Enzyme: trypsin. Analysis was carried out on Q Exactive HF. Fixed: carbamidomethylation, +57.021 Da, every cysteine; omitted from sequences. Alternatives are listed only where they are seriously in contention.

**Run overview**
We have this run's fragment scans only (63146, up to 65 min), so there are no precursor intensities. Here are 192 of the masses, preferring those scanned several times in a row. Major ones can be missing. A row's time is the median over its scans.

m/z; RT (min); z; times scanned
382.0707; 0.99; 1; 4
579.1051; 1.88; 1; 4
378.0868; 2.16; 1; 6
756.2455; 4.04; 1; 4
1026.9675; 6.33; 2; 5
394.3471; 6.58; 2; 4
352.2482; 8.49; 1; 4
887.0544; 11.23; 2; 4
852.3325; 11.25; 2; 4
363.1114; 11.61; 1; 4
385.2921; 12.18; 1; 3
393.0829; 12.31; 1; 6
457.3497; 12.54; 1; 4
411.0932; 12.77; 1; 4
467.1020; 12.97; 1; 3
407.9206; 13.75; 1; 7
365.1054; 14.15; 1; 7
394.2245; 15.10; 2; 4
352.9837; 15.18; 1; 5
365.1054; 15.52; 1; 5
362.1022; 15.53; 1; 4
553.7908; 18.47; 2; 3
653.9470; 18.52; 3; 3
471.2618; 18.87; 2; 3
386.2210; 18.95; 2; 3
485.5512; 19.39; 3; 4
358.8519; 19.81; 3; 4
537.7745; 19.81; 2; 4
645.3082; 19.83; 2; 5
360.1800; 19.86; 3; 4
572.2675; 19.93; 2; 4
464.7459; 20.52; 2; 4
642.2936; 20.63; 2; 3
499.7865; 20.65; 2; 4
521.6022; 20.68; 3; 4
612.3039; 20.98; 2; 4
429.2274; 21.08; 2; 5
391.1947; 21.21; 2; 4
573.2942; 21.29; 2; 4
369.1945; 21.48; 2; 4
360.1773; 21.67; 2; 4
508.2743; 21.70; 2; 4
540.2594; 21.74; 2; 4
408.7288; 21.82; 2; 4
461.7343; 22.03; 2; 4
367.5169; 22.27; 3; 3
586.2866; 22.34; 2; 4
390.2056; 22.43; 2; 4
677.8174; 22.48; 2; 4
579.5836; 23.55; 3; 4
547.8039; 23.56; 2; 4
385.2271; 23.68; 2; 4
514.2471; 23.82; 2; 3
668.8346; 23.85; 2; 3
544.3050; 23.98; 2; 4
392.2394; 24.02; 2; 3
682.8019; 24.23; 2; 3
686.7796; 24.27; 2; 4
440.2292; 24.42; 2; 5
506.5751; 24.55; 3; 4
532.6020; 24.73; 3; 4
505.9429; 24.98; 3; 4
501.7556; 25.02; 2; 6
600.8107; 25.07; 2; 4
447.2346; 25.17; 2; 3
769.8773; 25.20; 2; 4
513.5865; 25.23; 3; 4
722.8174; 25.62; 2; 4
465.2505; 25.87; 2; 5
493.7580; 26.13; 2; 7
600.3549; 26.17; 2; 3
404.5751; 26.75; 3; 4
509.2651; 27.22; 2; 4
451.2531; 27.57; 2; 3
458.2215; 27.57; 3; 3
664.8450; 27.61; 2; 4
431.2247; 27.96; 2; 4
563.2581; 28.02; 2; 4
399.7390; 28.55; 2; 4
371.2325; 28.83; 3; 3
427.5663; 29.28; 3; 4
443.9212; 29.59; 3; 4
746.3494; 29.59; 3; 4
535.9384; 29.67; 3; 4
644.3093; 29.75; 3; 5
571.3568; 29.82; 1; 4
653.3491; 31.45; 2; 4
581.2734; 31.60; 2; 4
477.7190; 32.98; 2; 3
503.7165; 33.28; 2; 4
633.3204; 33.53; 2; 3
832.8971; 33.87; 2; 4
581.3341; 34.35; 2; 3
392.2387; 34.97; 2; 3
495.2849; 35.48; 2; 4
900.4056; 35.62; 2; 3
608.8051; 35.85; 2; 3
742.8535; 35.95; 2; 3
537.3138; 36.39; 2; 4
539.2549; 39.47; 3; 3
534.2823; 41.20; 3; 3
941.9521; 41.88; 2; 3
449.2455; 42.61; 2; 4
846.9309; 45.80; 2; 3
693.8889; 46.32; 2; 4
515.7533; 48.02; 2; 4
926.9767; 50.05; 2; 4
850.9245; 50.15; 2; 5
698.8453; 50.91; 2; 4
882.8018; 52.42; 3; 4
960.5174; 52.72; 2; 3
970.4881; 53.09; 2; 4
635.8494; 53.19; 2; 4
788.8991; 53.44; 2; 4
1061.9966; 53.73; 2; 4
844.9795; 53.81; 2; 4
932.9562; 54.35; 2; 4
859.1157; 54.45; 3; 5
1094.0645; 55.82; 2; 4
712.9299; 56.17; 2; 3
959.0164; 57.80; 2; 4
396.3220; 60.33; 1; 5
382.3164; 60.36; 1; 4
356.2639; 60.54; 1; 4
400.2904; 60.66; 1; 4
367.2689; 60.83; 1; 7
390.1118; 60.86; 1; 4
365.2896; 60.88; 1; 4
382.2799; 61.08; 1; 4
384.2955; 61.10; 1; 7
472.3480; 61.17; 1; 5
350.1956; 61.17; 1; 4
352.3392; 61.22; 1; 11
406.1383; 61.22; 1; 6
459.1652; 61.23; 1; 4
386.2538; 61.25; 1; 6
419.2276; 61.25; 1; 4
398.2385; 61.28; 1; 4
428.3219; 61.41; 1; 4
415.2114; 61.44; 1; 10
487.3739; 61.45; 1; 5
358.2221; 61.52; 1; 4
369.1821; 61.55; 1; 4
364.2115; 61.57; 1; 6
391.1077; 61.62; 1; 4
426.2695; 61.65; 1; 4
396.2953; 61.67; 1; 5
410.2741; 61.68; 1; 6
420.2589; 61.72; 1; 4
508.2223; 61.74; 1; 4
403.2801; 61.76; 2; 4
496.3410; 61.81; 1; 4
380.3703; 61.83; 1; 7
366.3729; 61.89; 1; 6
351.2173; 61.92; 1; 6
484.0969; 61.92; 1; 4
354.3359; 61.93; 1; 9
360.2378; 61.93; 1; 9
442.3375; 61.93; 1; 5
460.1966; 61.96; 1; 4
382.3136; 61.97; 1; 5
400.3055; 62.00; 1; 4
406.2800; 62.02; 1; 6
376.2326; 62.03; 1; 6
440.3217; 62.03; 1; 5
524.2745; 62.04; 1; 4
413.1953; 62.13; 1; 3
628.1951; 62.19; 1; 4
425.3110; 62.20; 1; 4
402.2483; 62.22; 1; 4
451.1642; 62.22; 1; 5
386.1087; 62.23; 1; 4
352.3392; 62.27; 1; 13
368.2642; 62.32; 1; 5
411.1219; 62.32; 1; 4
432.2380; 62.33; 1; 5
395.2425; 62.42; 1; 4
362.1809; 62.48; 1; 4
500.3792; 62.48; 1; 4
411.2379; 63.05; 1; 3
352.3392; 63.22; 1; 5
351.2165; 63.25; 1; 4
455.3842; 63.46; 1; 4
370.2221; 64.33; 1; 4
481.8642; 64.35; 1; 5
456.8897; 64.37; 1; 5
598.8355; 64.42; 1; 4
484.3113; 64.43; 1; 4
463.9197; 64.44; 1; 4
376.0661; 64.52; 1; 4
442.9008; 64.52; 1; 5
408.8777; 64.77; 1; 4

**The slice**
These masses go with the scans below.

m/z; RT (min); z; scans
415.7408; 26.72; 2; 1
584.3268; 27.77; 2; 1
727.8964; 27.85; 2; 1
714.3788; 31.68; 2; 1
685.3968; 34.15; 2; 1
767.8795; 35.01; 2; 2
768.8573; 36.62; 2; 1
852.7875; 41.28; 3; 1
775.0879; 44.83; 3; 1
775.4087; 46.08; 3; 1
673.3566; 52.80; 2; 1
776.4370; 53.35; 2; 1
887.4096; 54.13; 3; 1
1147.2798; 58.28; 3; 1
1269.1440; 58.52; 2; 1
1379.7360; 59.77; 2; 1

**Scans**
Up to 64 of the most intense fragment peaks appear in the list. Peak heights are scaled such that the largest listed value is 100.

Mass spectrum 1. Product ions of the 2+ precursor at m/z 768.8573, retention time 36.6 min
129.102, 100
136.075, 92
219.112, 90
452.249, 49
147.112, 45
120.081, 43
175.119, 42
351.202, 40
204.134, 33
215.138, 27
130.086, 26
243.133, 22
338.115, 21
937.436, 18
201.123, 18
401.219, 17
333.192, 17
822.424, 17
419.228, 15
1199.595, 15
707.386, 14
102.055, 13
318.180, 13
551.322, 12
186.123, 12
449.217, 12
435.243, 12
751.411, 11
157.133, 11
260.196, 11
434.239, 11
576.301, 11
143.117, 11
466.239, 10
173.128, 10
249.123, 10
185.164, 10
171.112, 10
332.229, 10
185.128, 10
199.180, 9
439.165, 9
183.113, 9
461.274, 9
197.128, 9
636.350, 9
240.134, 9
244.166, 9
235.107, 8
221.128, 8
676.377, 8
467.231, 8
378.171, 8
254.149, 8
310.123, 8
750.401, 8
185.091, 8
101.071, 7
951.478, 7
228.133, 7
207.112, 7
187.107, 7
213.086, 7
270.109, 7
Sequence: IEQ[+0.9840]N[+0.9840]LDDAAVYAGR
Chance of being right: 50%
Close rivals: IEQN[+0.9840]LDDAAVYAGR via the M+1 peak (confidence 10%); something else (confidence 40%)
The extra dalton could be deamidation or an isotope peak.
Identified fragments under the best match:
Imm-E	102.055
Imm-Y	136.075
y1	175.119
a2	215.138
b2	243.133
y4-NH3	449.217
y4	466.239
y6	636.350
y7	707.386
y9	937.436

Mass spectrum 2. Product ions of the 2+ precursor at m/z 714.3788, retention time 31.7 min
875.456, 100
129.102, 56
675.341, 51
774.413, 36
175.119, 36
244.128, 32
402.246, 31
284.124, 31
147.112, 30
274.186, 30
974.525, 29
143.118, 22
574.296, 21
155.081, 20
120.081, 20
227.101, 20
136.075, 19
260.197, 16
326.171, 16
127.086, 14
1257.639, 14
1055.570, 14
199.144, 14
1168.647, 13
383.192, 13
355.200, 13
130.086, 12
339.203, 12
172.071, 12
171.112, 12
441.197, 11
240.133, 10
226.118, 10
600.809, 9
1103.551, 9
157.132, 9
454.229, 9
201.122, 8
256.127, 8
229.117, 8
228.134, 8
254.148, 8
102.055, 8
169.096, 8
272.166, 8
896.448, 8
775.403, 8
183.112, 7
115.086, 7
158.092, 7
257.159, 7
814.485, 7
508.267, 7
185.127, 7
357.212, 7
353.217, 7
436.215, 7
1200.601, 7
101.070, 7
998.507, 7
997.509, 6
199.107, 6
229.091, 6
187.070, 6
Sequence: AVGPQ[+0.9840]VTVTGDGVAR
Chance of being right: 98%
Close rivals: none
Identified fragments:
a2	143.118
y1-NH3	158.092
b2	171.112
y1	175.119
b3	228.134
internal VGP	254.148
internal GPQ[+0.9840]	284.124
internal PQ[+0.9840]V	326.171
internal VGPQ[+0.9840]	383.192
y4	402.246
b5-H2O	436.215
b5	454.229
y6	574.296
y12^2	600.809
y7	675.341
y8	774.413
y9	875.456
y10	974.525
y13	1257.639

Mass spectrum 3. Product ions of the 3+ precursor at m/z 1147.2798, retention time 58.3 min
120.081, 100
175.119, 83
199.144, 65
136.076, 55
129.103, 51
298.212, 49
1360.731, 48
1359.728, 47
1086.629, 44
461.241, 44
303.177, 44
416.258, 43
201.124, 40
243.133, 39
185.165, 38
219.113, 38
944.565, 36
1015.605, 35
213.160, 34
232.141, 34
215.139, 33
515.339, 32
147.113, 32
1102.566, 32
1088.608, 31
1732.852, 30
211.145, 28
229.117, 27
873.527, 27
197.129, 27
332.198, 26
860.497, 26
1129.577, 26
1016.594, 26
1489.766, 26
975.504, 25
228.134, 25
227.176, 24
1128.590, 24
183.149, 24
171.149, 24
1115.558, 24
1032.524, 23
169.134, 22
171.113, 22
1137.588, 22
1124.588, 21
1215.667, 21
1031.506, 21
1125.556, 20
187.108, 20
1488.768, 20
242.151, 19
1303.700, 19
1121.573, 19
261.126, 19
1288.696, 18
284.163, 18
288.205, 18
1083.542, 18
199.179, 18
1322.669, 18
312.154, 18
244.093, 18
Sequence: VVVLGGGVAGQNAANIAM[+15.9949]GLGADVTVLDTDLDKLR via the M+1 peak
Chance of being right: 40%
Close rivals: VVVLGGGVAGQNAAN[+0.9840]IAM[+15.9949]GLGADVTVLDTDLDKLR (confidence 10%); VVVLGGGVAGQN[+0.9840]AANIAM[+15.9949]GLGADVTVLDTDLDKLR (confidence 10%); TFTGIGQQIADEIHARLGHDVRTTVLGHIQR (confidence 5%); something else (confidence 35%)
Identified fragments under the best match:
a2	171.149
y1	175.119
b2	199.144
y2	288.205
b3	298.212
y7	860.497
y8	975.504
y9	1088.608
y11	1288.696

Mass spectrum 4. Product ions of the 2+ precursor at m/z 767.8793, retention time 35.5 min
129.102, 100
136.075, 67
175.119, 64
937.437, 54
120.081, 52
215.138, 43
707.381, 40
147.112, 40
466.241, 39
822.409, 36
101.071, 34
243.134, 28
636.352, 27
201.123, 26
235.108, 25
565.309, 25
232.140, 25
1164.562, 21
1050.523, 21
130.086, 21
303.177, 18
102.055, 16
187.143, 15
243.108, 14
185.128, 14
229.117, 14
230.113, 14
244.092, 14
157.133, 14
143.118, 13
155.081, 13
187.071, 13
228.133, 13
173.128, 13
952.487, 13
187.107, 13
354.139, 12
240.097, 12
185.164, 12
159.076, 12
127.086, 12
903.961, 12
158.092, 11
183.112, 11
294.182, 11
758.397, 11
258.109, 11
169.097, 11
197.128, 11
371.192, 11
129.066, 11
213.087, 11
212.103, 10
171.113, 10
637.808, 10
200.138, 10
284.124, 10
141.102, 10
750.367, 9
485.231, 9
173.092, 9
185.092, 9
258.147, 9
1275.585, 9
Sequence: IEQNLDDAAVYAGR
Chance of being right: 99%
Close rivals: none
Identified fragments:
Imm-Q	101.071
Imm-E	102.055
internal AG	129.066
Imm-Y	136.075
internal AV-CO	143.118
y1-NH3	158.092
internal DA-CO	159.076
internal AV	171.113
y1	175.119
internal DA	187.071
internal NL-CO	200.138
internal LD-CO	201.123
a2	215.138
internal NL	228.133
internal LD	229.117
internal EQ-CO	230.113
y2	232.140
internal YA	235.108
internal EQ-H2O	240.097
internal QN	243.108
b2	243.134
internal EQ	258.109
y3	303.177
b3	371.192
y4	466.241
b4	485.231
y5	565.309
y12-H2O^2	637.808
y7	707.381
y8	822.409
y9	937.437
y10	1050.523
y11	1164.562
y12-NH3	1275.585

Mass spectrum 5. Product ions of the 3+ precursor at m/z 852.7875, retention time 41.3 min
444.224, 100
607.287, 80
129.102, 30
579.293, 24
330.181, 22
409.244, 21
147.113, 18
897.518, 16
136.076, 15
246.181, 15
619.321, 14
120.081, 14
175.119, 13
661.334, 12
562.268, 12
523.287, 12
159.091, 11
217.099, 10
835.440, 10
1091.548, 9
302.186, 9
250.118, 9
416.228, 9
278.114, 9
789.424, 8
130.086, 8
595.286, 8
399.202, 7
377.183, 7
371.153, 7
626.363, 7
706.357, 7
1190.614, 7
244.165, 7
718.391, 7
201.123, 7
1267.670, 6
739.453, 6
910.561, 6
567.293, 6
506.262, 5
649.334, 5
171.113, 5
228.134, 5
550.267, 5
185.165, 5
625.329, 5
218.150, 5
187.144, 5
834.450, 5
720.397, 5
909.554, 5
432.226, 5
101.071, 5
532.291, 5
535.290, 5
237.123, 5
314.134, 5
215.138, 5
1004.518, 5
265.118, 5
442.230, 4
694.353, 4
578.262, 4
Sequence: RLQEVLGTPTDGVVSSQAVSWQAK
Chance of being right: 99%
Close rivals: none
Identified fragments:
Imm-Q	101.071
y1-H2O	129.102
y1-NH3	130.086
y1	147.113
Imm-W	159.091
y2-NH3	201.123
y2	218.150
internal PTD	314.134
internal AVSW	444.224
y4	532.291
y5	619.321
b12-H2O^2	625.329
b5	626.363
y6	718.391
b6	739.453
y7	789.424
b8	897.518
y9	1004.518
y10	1091.548
y11	1190.614
b12	1267.670

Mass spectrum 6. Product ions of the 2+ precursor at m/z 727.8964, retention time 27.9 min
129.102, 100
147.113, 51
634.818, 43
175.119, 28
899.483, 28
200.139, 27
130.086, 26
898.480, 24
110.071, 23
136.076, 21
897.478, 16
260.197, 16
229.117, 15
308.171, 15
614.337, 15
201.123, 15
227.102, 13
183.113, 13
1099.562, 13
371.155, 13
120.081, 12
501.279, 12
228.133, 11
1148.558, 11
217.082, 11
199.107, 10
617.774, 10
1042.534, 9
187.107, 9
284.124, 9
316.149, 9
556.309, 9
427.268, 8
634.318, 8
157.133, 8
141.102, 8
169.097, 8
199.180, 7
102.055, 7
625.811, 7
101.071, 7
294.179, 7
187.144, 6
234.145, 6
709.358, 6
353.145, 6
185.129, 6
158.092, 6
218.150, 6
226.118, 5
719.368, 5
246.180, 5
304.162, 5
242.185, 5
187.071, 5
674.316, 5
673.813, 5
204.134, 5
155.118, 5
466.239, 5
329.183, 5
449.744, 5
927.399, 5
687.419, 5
Sequence: NLKAQ[+0.9840]PDGGDVVLK
Chance of being right: 85%
Close rivals: something else (confidence 15%)
Identified fragments:
y1-H2O	129.102
y1-NH3	130.086
y1	147.113
a2	200.139
b2	228.133
y2-H2O	242.185
y2	260.197
internal KAQ[+0.9840]	329.183
b4	427.268
b5	556.309
y12^2	614.337
y9	899.483
y11	1099.562

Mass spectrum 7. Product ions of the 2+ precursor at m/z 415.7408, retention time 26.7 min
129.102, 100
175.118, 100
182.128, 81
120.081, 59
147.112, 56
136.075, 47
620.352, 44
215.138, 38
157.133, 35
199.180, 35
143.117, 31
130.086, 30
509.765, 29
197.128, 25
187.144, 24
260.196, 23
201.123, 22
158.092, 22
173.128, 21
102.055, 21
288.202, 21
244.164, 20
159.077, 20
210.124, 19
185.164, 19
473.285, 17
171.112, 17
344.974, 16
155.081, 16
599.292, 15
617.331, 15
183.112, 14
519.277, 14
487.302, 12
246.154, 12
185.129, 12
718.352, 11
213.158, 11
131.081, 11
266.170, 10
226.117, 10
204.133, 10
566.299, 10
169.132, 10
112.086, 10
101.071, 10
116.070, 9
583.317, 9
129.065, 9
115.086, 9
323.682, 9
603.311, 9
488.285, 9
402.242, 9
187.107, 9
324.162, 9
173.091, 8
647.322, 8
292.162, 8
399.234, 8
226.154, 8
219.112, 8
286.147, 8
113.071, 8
Sequence: TLEQLAR
Chance of being right: 35%
Close rivals: TLELQAR (confidence 20%); something else (confidence 45%)
Different peptides fit this precursor.
Identified fragments under the best match:
Imm-Q	101.071
Imm-E	102.055
Imm-R-NH3	112.086
y1-NH3	158.092
y1	175.118
a2	187.144
b2-H2O	197.128
b2	215.138
y2	246.154
y4	487.302

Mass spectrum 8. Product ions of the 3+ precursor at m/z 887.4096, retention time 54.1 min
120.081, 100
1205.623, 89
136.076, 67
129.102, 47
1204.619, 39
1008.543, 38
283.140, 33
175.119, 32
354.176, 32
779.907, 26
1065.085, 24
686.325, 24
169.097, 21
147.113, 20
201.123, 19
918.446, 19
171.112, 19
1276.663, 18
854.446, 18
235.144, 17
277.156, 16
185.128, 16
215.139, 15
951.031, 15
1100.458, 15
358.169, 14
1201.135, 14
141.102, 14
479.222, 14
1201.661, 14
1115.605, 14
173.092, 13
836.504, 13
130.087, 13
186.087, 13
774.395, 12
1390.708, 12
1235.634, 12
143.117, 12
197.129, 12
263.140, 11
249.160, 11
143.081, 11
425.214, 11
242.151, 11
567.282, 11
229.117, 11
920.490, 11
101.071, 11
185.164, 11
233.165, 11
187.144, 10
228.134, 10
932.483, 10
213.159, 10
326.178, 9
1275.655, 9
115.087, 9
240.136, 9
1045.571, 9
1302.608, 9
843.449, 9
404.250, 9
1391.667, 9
Sequence: LRDWDPSDDYQ[+0.9840]FQDFDIVVTGK
Chance of being right: 25%
Close rivals: LRDWDPSDDYQFQ[+0.9840]DFDIVVTGK (confidence 20%); LRDWDPSDDYQFQDFDIVVTGK via the M+1 peak (confidence 10%); something else (confidence 45%)
The extra dalton could be deamidation or an isotope peak.
Identified fragments under the best match:
Imm-Q	101.071
Imm-F	120.081
y1-H2O	129.102
y1-NH3	130.087
Imm-Y	136.076
y1	147.113
y4	404.250
b5	686.325
b9	1100.458

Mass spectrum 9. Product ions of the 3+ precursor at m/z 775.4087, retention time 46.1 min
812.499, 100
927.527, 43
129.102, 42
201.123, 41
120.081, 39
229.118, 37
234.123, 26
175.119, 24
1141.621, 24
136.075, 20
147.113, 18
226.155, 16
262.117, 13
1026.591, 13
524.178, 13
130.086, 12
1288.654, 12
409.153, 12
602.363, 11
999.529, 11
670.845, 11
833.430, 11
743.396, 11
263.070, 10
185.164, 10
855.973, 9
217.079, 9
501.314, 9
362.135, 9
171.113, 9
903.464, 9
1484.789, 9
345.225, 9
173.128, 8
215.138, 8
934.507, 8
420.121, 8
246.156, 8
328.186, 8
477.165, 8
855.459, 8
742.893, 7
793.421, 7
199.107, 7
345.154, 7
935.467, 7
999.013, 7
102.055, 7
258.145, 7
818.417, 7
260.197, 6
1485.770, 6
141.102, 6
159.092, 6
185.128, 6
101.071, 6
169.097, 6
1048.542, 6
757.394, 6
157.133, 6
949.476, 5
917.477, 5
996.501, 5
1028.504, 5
Sequence: DLVESAPKPVLEQ[+0.9840]VEKDVAEK
Chance of being right: 85%
Close rivals: something else (confidence 15%)
Identified fragments:
Imm-E	102.055
y1-H2O	129.102
y1-NH3	130.086
y1	147.113
a2	201.123
b2	229.118
y2-H2O	258.145
b3	328.186
y13^2	742.893
y13^2 13C	743.396
y7	818.417
y15^2	855.459
y8	917.477
y17^2	934.507
y18^2	999.013
y9-H2O	1028.504
y19^2	1048.542
y11	1288.654
y13	1484.789

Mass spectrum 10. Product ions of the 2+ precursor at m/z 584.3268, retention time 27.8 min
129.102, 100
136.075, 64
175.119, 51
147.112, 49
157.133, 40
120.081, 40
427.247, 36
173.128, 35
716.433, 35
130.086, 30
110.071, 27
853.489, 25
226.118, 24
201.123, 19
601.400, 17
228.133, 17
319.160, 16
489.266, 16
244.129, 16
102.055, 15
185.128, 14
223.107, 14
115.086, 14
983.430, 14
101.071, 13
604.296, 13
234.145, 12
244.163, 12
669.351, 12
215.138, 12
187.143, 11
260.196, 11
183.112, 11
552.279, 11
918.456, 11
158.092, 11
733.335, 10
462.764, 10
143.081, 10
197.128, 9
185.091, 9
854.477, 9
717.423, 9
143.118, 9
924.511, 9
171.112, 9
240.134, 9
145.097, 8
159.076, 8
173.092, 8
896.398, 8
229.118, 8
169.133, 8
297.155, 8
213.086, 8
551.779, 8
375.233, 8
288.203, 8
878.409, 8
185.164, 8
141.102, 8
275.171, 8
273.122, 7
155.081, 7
Sequence: AATAHDLLTVR
Chance of being right: 99%
Close rivals: none
Identified fragments:
Imm-H	110.071
a2	115.086
b2	143.081
y1-NH3	158.092
y1	175.119
b3-H2O	226.118
b3	244.129
b4-H2O	297.155
y3	375.233
y7^2	427.247
y8^2	462.764
y5	601.400
y6	716.433
y7	853.489
y8	924.511

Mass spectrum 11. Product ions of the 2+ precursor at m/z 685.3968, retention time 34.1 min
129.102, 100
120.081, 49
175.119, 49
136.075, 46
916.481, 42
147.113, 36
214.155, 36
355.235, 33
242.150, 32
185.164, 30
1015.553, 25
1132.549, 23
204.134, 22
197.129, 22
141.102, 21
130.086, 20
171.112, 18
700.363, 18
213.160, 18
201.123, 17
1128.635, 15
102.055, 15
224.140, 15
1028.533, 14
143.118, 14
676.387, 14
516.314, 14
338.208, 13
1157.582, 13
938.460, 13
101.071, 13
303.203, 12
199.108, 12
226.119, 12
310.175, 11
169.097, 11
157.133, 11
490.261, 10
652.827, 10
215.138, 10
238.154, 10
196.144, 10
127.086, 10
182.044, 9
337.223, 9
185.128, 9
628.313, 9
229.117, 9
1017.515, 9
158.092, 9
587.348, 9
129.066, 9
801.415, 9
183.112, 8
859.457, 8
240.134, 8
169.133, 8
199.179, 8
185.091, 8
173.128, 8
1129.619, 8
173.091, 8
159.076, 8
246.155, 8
Sequence: QLLVGSNAAGGVVGK
Chance of being right: 99%
Close rivals: none
Identified fragments:
a1	101.071
y1-H2O	129.102
y1-NH3	130.086
y1	147.113
y2	204.134
a2	214.155
b2-H2O	224.140
b2	242.150
y3	303.203
b3-H2O	337.223
b3-NH3	338.208
b3	355.235
y6	516.314
y7	587.348
p-H2O^2	676.387
y10	859.457
y11	916.481
y12	1015.553
y13	1128.635

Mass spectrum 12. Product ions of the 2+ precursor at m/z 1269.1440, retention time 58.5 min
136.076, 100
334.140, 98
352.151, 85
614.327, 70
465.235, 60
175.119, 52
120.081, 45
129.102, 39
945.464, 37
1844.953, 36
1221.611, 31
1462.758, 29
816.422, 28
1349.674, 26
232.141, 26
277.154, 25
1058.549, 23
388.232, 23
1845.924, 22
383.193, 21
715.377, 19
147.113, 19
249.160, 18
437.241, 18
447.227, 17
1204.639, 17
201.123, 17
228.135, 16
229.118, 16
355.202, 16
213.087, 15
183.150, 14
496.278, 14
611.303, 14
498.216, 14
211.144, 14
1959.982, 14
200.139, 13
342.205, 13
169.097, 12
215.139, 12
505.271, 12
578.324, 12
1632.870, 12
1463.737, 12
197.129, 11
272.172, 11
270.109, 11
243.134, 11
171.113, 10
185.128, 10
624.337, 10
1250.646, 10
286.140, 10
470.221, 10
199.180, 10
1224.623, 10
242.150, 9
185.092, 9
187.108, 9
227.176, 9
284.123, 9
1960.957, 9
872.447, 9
Sequence: STYLIDPDGIIQYIETTPEGVGR
Chance of being right: 99%
Close rivals: none
Identified fragments:
Imm-Y	136.076
internal GI	171.113
y1	175.119
internal DP-CO	185.092
internal LI-CO	199.180
internal ID-CO	201.123
internal DP	213.087
internal IE-CO	215.139
internal LI	227.176
internal ID	229.118
y2	232.141
internal IQ	242.150
internal IE	243.134
internal YL-CO	249.160
internal PDG	270.109
internal YL	277.154
internal PEG	284.123
internal DGI	286.140
b3-H2O	334.140
internal LID	342.205
b3	352.151
internal PDGI	383.193
y4	388.232
a4	437.241
b4-H2O	447.227
b4	465.235
internal PDGII	496.278
b5	578.324
y11^2	611.303
y6	614.327
internal PDGIIQ	624.337
y7	715.377
y8	816.422
y9	945.464
y10	1058.549
y11	1221.611
y12	1349.674
y13	1462.758
y15	1632.870
y17	1844.953
y18	1959.982

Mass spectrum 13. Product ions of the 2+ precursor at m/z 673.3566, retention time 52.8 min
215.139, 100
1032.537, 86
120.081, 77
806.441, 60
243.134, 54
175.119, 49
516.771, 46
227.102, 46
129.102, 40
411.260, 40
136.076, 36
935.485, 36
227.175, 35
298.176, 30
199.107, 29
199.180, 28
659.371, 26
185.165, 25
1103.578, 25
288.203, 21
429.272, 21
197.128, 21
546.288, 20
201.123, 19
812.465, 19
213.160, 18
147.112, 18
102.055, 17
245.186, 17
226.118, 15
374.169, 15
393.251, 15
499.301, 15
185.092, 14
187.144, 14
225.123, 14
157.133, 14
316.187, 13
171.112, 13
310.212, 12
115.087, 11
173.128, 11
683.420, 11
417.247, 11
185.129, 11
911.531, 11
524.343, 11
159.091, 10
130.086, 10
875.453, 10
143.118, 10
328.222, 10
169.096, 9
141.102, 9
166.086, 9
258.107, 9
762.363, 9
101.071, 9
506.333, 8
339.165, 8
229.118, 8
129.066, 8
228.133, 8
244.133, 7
Sequence: ELAPEFLEELR
Chance of being right: 99%
Close rivals: none
Identified fragments:
a1	102.055
Imm-F	120.081
internal AP-CO	141.102
internal LA-CO	157.133
internal AP	169.096
y1	175.119
internal LA	185.129
internal PE-CO	199.107
a2	215.139
b2-H2O	225.123
internal PE	227.102
b2	243.134
y2	288.203
internal PEF	374.169
y3	417.247
y8^2	516.771
y4	546.288
y5	659.371
y6	806.441
y7	935.485
y8	1032.537
y9	1103.578

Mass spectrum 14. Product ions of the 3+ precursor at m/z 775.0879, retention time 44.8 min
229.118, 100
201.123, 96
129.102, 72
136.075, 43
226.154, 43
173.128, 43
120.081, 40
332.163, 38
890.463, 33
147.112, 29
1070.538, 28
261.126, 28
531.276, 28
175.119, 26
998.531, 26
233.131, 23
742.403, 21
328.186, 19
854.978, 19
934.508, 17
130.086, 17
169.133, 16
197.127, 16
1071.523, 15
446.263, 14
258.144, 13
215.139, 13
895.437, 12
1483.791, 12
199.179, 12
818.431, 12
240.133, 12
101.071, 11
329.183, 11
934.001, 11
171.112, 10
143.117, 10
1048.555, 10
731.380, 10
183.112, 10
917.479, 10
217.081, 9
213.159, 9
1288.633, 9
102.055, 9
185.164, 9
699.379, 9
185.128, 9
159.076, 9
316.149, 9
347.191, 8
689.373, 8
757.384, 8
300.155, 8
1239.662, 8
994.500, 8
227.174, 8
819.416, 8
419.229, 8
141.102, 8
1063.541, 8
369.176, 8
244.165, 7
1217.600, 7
Relative to scan 9, the neutral mass is about 0.96 Da lighter. Shared peaks include that scan's b2, b3, y1, y7 and y8. Moved by the same mass, divided by the ion's charge: scan 9's y13^2 to 742.403, y15^2 to 854.978, y18^2 to 998.531.
Sequence: DLVESAPKPVLEQVEKDVAEK
Chance of being right: 99%
Close rivals: none
Identified fragments:
Imm-Q	101.071
Imm-E	102.055
y1-H2O	129.102
y1-NH3	130.086
y1	147.112
a2	201.123
b2	229.118
y2-H2O	258.144
internal VAE	300.155
internal VES	316.149
b3	328.186
y3-H2O	329.183
y3	347.191
y4	446.263
y6	689.373
y13^2	742.403
y7	818.431
y15^2	854.978
y8	917.479
y17^2	934.001
y17^2 13C	934.508
y18^2	998.531
y13	1483.791

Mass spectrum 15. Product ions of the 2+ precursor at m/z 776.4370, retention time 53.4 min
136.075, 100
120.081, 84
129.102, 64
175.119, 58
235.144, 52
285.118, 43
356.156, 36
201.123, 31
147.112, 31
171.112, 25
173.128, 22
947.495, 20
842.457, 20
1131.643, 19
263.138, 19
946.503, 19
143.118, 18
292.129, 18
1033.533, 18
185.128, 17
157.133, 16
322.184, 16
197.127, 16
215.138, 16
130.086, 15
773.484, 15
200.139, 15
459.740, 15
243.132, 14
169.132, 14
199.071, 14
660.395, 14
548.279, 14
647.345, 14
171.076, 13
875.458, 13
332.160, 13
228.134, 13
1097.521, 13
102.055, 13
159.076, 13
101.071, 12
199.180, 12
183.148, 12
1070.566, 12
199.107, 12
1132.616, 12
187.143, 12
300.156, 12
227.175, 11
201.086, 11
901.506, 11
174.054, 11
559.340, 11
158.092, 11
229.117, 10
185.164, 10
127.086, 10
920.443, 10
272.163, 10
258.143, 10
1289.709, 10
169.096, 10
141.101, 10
Sequence: VYSAGTSILTGILEK
Chance of being right: 90%
Close rivals: none
Identified fragments:
Imm-E	102.055
y1-H2O	129.102
y1-NH3	130.086
Imm-Y	136.075
y1	147.112
a2	235.144
y2-H2O	258.143
b2	263.138
b3-H2O	332.160
y5	559.340
y6	660.395
y7	773.484
y11	1131.643
y13	1289.709

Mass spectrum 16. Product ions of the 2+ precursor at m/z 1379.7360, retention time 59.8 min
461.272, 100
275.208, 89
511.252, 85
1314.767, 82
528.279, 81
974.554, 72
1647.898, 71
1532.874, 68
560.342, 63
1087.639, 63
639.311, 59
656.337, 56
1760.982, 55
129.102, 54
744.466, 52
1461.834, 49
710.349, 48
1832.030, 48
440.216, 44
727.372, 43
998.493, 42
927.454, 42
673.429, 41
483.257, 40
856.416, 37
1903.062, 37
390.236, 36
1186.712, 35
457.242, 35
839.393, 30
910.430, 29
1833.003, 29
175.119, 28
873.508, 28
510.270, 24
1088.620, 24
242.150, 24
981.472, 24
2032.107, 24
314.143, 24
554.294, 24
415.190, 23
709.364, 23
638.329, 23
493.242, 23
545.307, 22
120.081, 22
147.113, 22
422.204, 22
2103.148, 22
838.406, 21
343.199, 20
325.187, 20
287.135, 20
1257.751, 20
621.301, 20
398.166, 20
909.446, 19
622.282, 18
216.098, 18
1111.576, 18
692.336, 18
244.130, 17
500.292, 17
Sequence: AGLTNAQAEAALDAFGAVITEALVADKK
Chance of being right: 99%
Close rivals: none
Identified fragments:
Imm-F	120.081
y1-H2O	129.102
y1	147.113
internal TN	216.098
b3	242.150
internal DK	244.130
y2	275.208
internal TNA	287.135
b4-H2O	325.187
b4	343.199
y3	390.236
b5-NH3	440.216
b5	457.242
y4	461.272
b6-H2O	510.270
b6-NH3	511.252
b6	528.279
y5	560.342
b7-H2O	638.329
b7-NH3	639.311
b7	656.337
y6	673.429
b8-H2O	709.364
b8-NH3	710.349
b8	727.372
y7	744.466
b9-H2O	838.406
b9-NH3	839.393
b9	856.416
y8	873.508
b10-H2O	909.446
b10-NH3	910.430
b10	927.454
y9	974.554
b11-NH3	981.472
b11	998.493
y10	1087.639
b12	1111.576
y11	1186.712
y12	1257.751
y13	1314.767
y14	1461.834
y15	1532.874
y16	1647.898
y17	1760.982
y18	1832.030
y19	1903.062
y20	2032.107
y21	2103.148

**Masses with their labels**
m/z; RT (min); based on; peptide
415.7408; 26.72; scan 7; TLEQLAR (only a guess)
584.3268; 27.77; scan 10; AATAHDLLTVR
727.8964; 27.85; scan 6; NLKAQ[+0.9840]PDGGDVVLK
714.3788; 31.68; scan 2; AVGPQ[+0.9840]VTVTGDGVAR
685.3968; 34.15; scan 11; QLLVGSNAAGGVVGK
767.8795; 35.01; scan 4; IEQNLDDAAVYAGR
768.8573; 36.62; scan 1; IEQ[+0.9840]N[+0.9840]LDDAAVYAGR (only a guess)
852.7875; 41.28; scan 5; RLQEVLGTPTDGVVSSQAVSWQAK
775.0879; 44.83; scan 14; DLVESAPKPVLEQVEKDVAEK
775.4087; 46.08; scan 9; DLVESAPKPVLEQ[+0.9840]VEKDVAEK
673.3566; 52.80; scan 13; ELAPEFLEELR
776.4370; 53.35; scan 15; VYSAGTSILTGILEK
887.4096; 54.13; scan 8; LRDWDPSDDYQ[+0.9840]FQDFDIVVTGK (only a guess)
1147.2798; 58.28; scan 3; VVVLGGGVAGQNAANIAM[+15.9949]GLGADVTVLDTDLDKLR via the M+1 peak (only a guess)
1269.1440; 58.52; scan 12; STYLIDPDGIIQYIETTPEGVGR
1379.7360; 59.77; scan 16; AGLTNAQAEAALDAFGAVITEALVADKK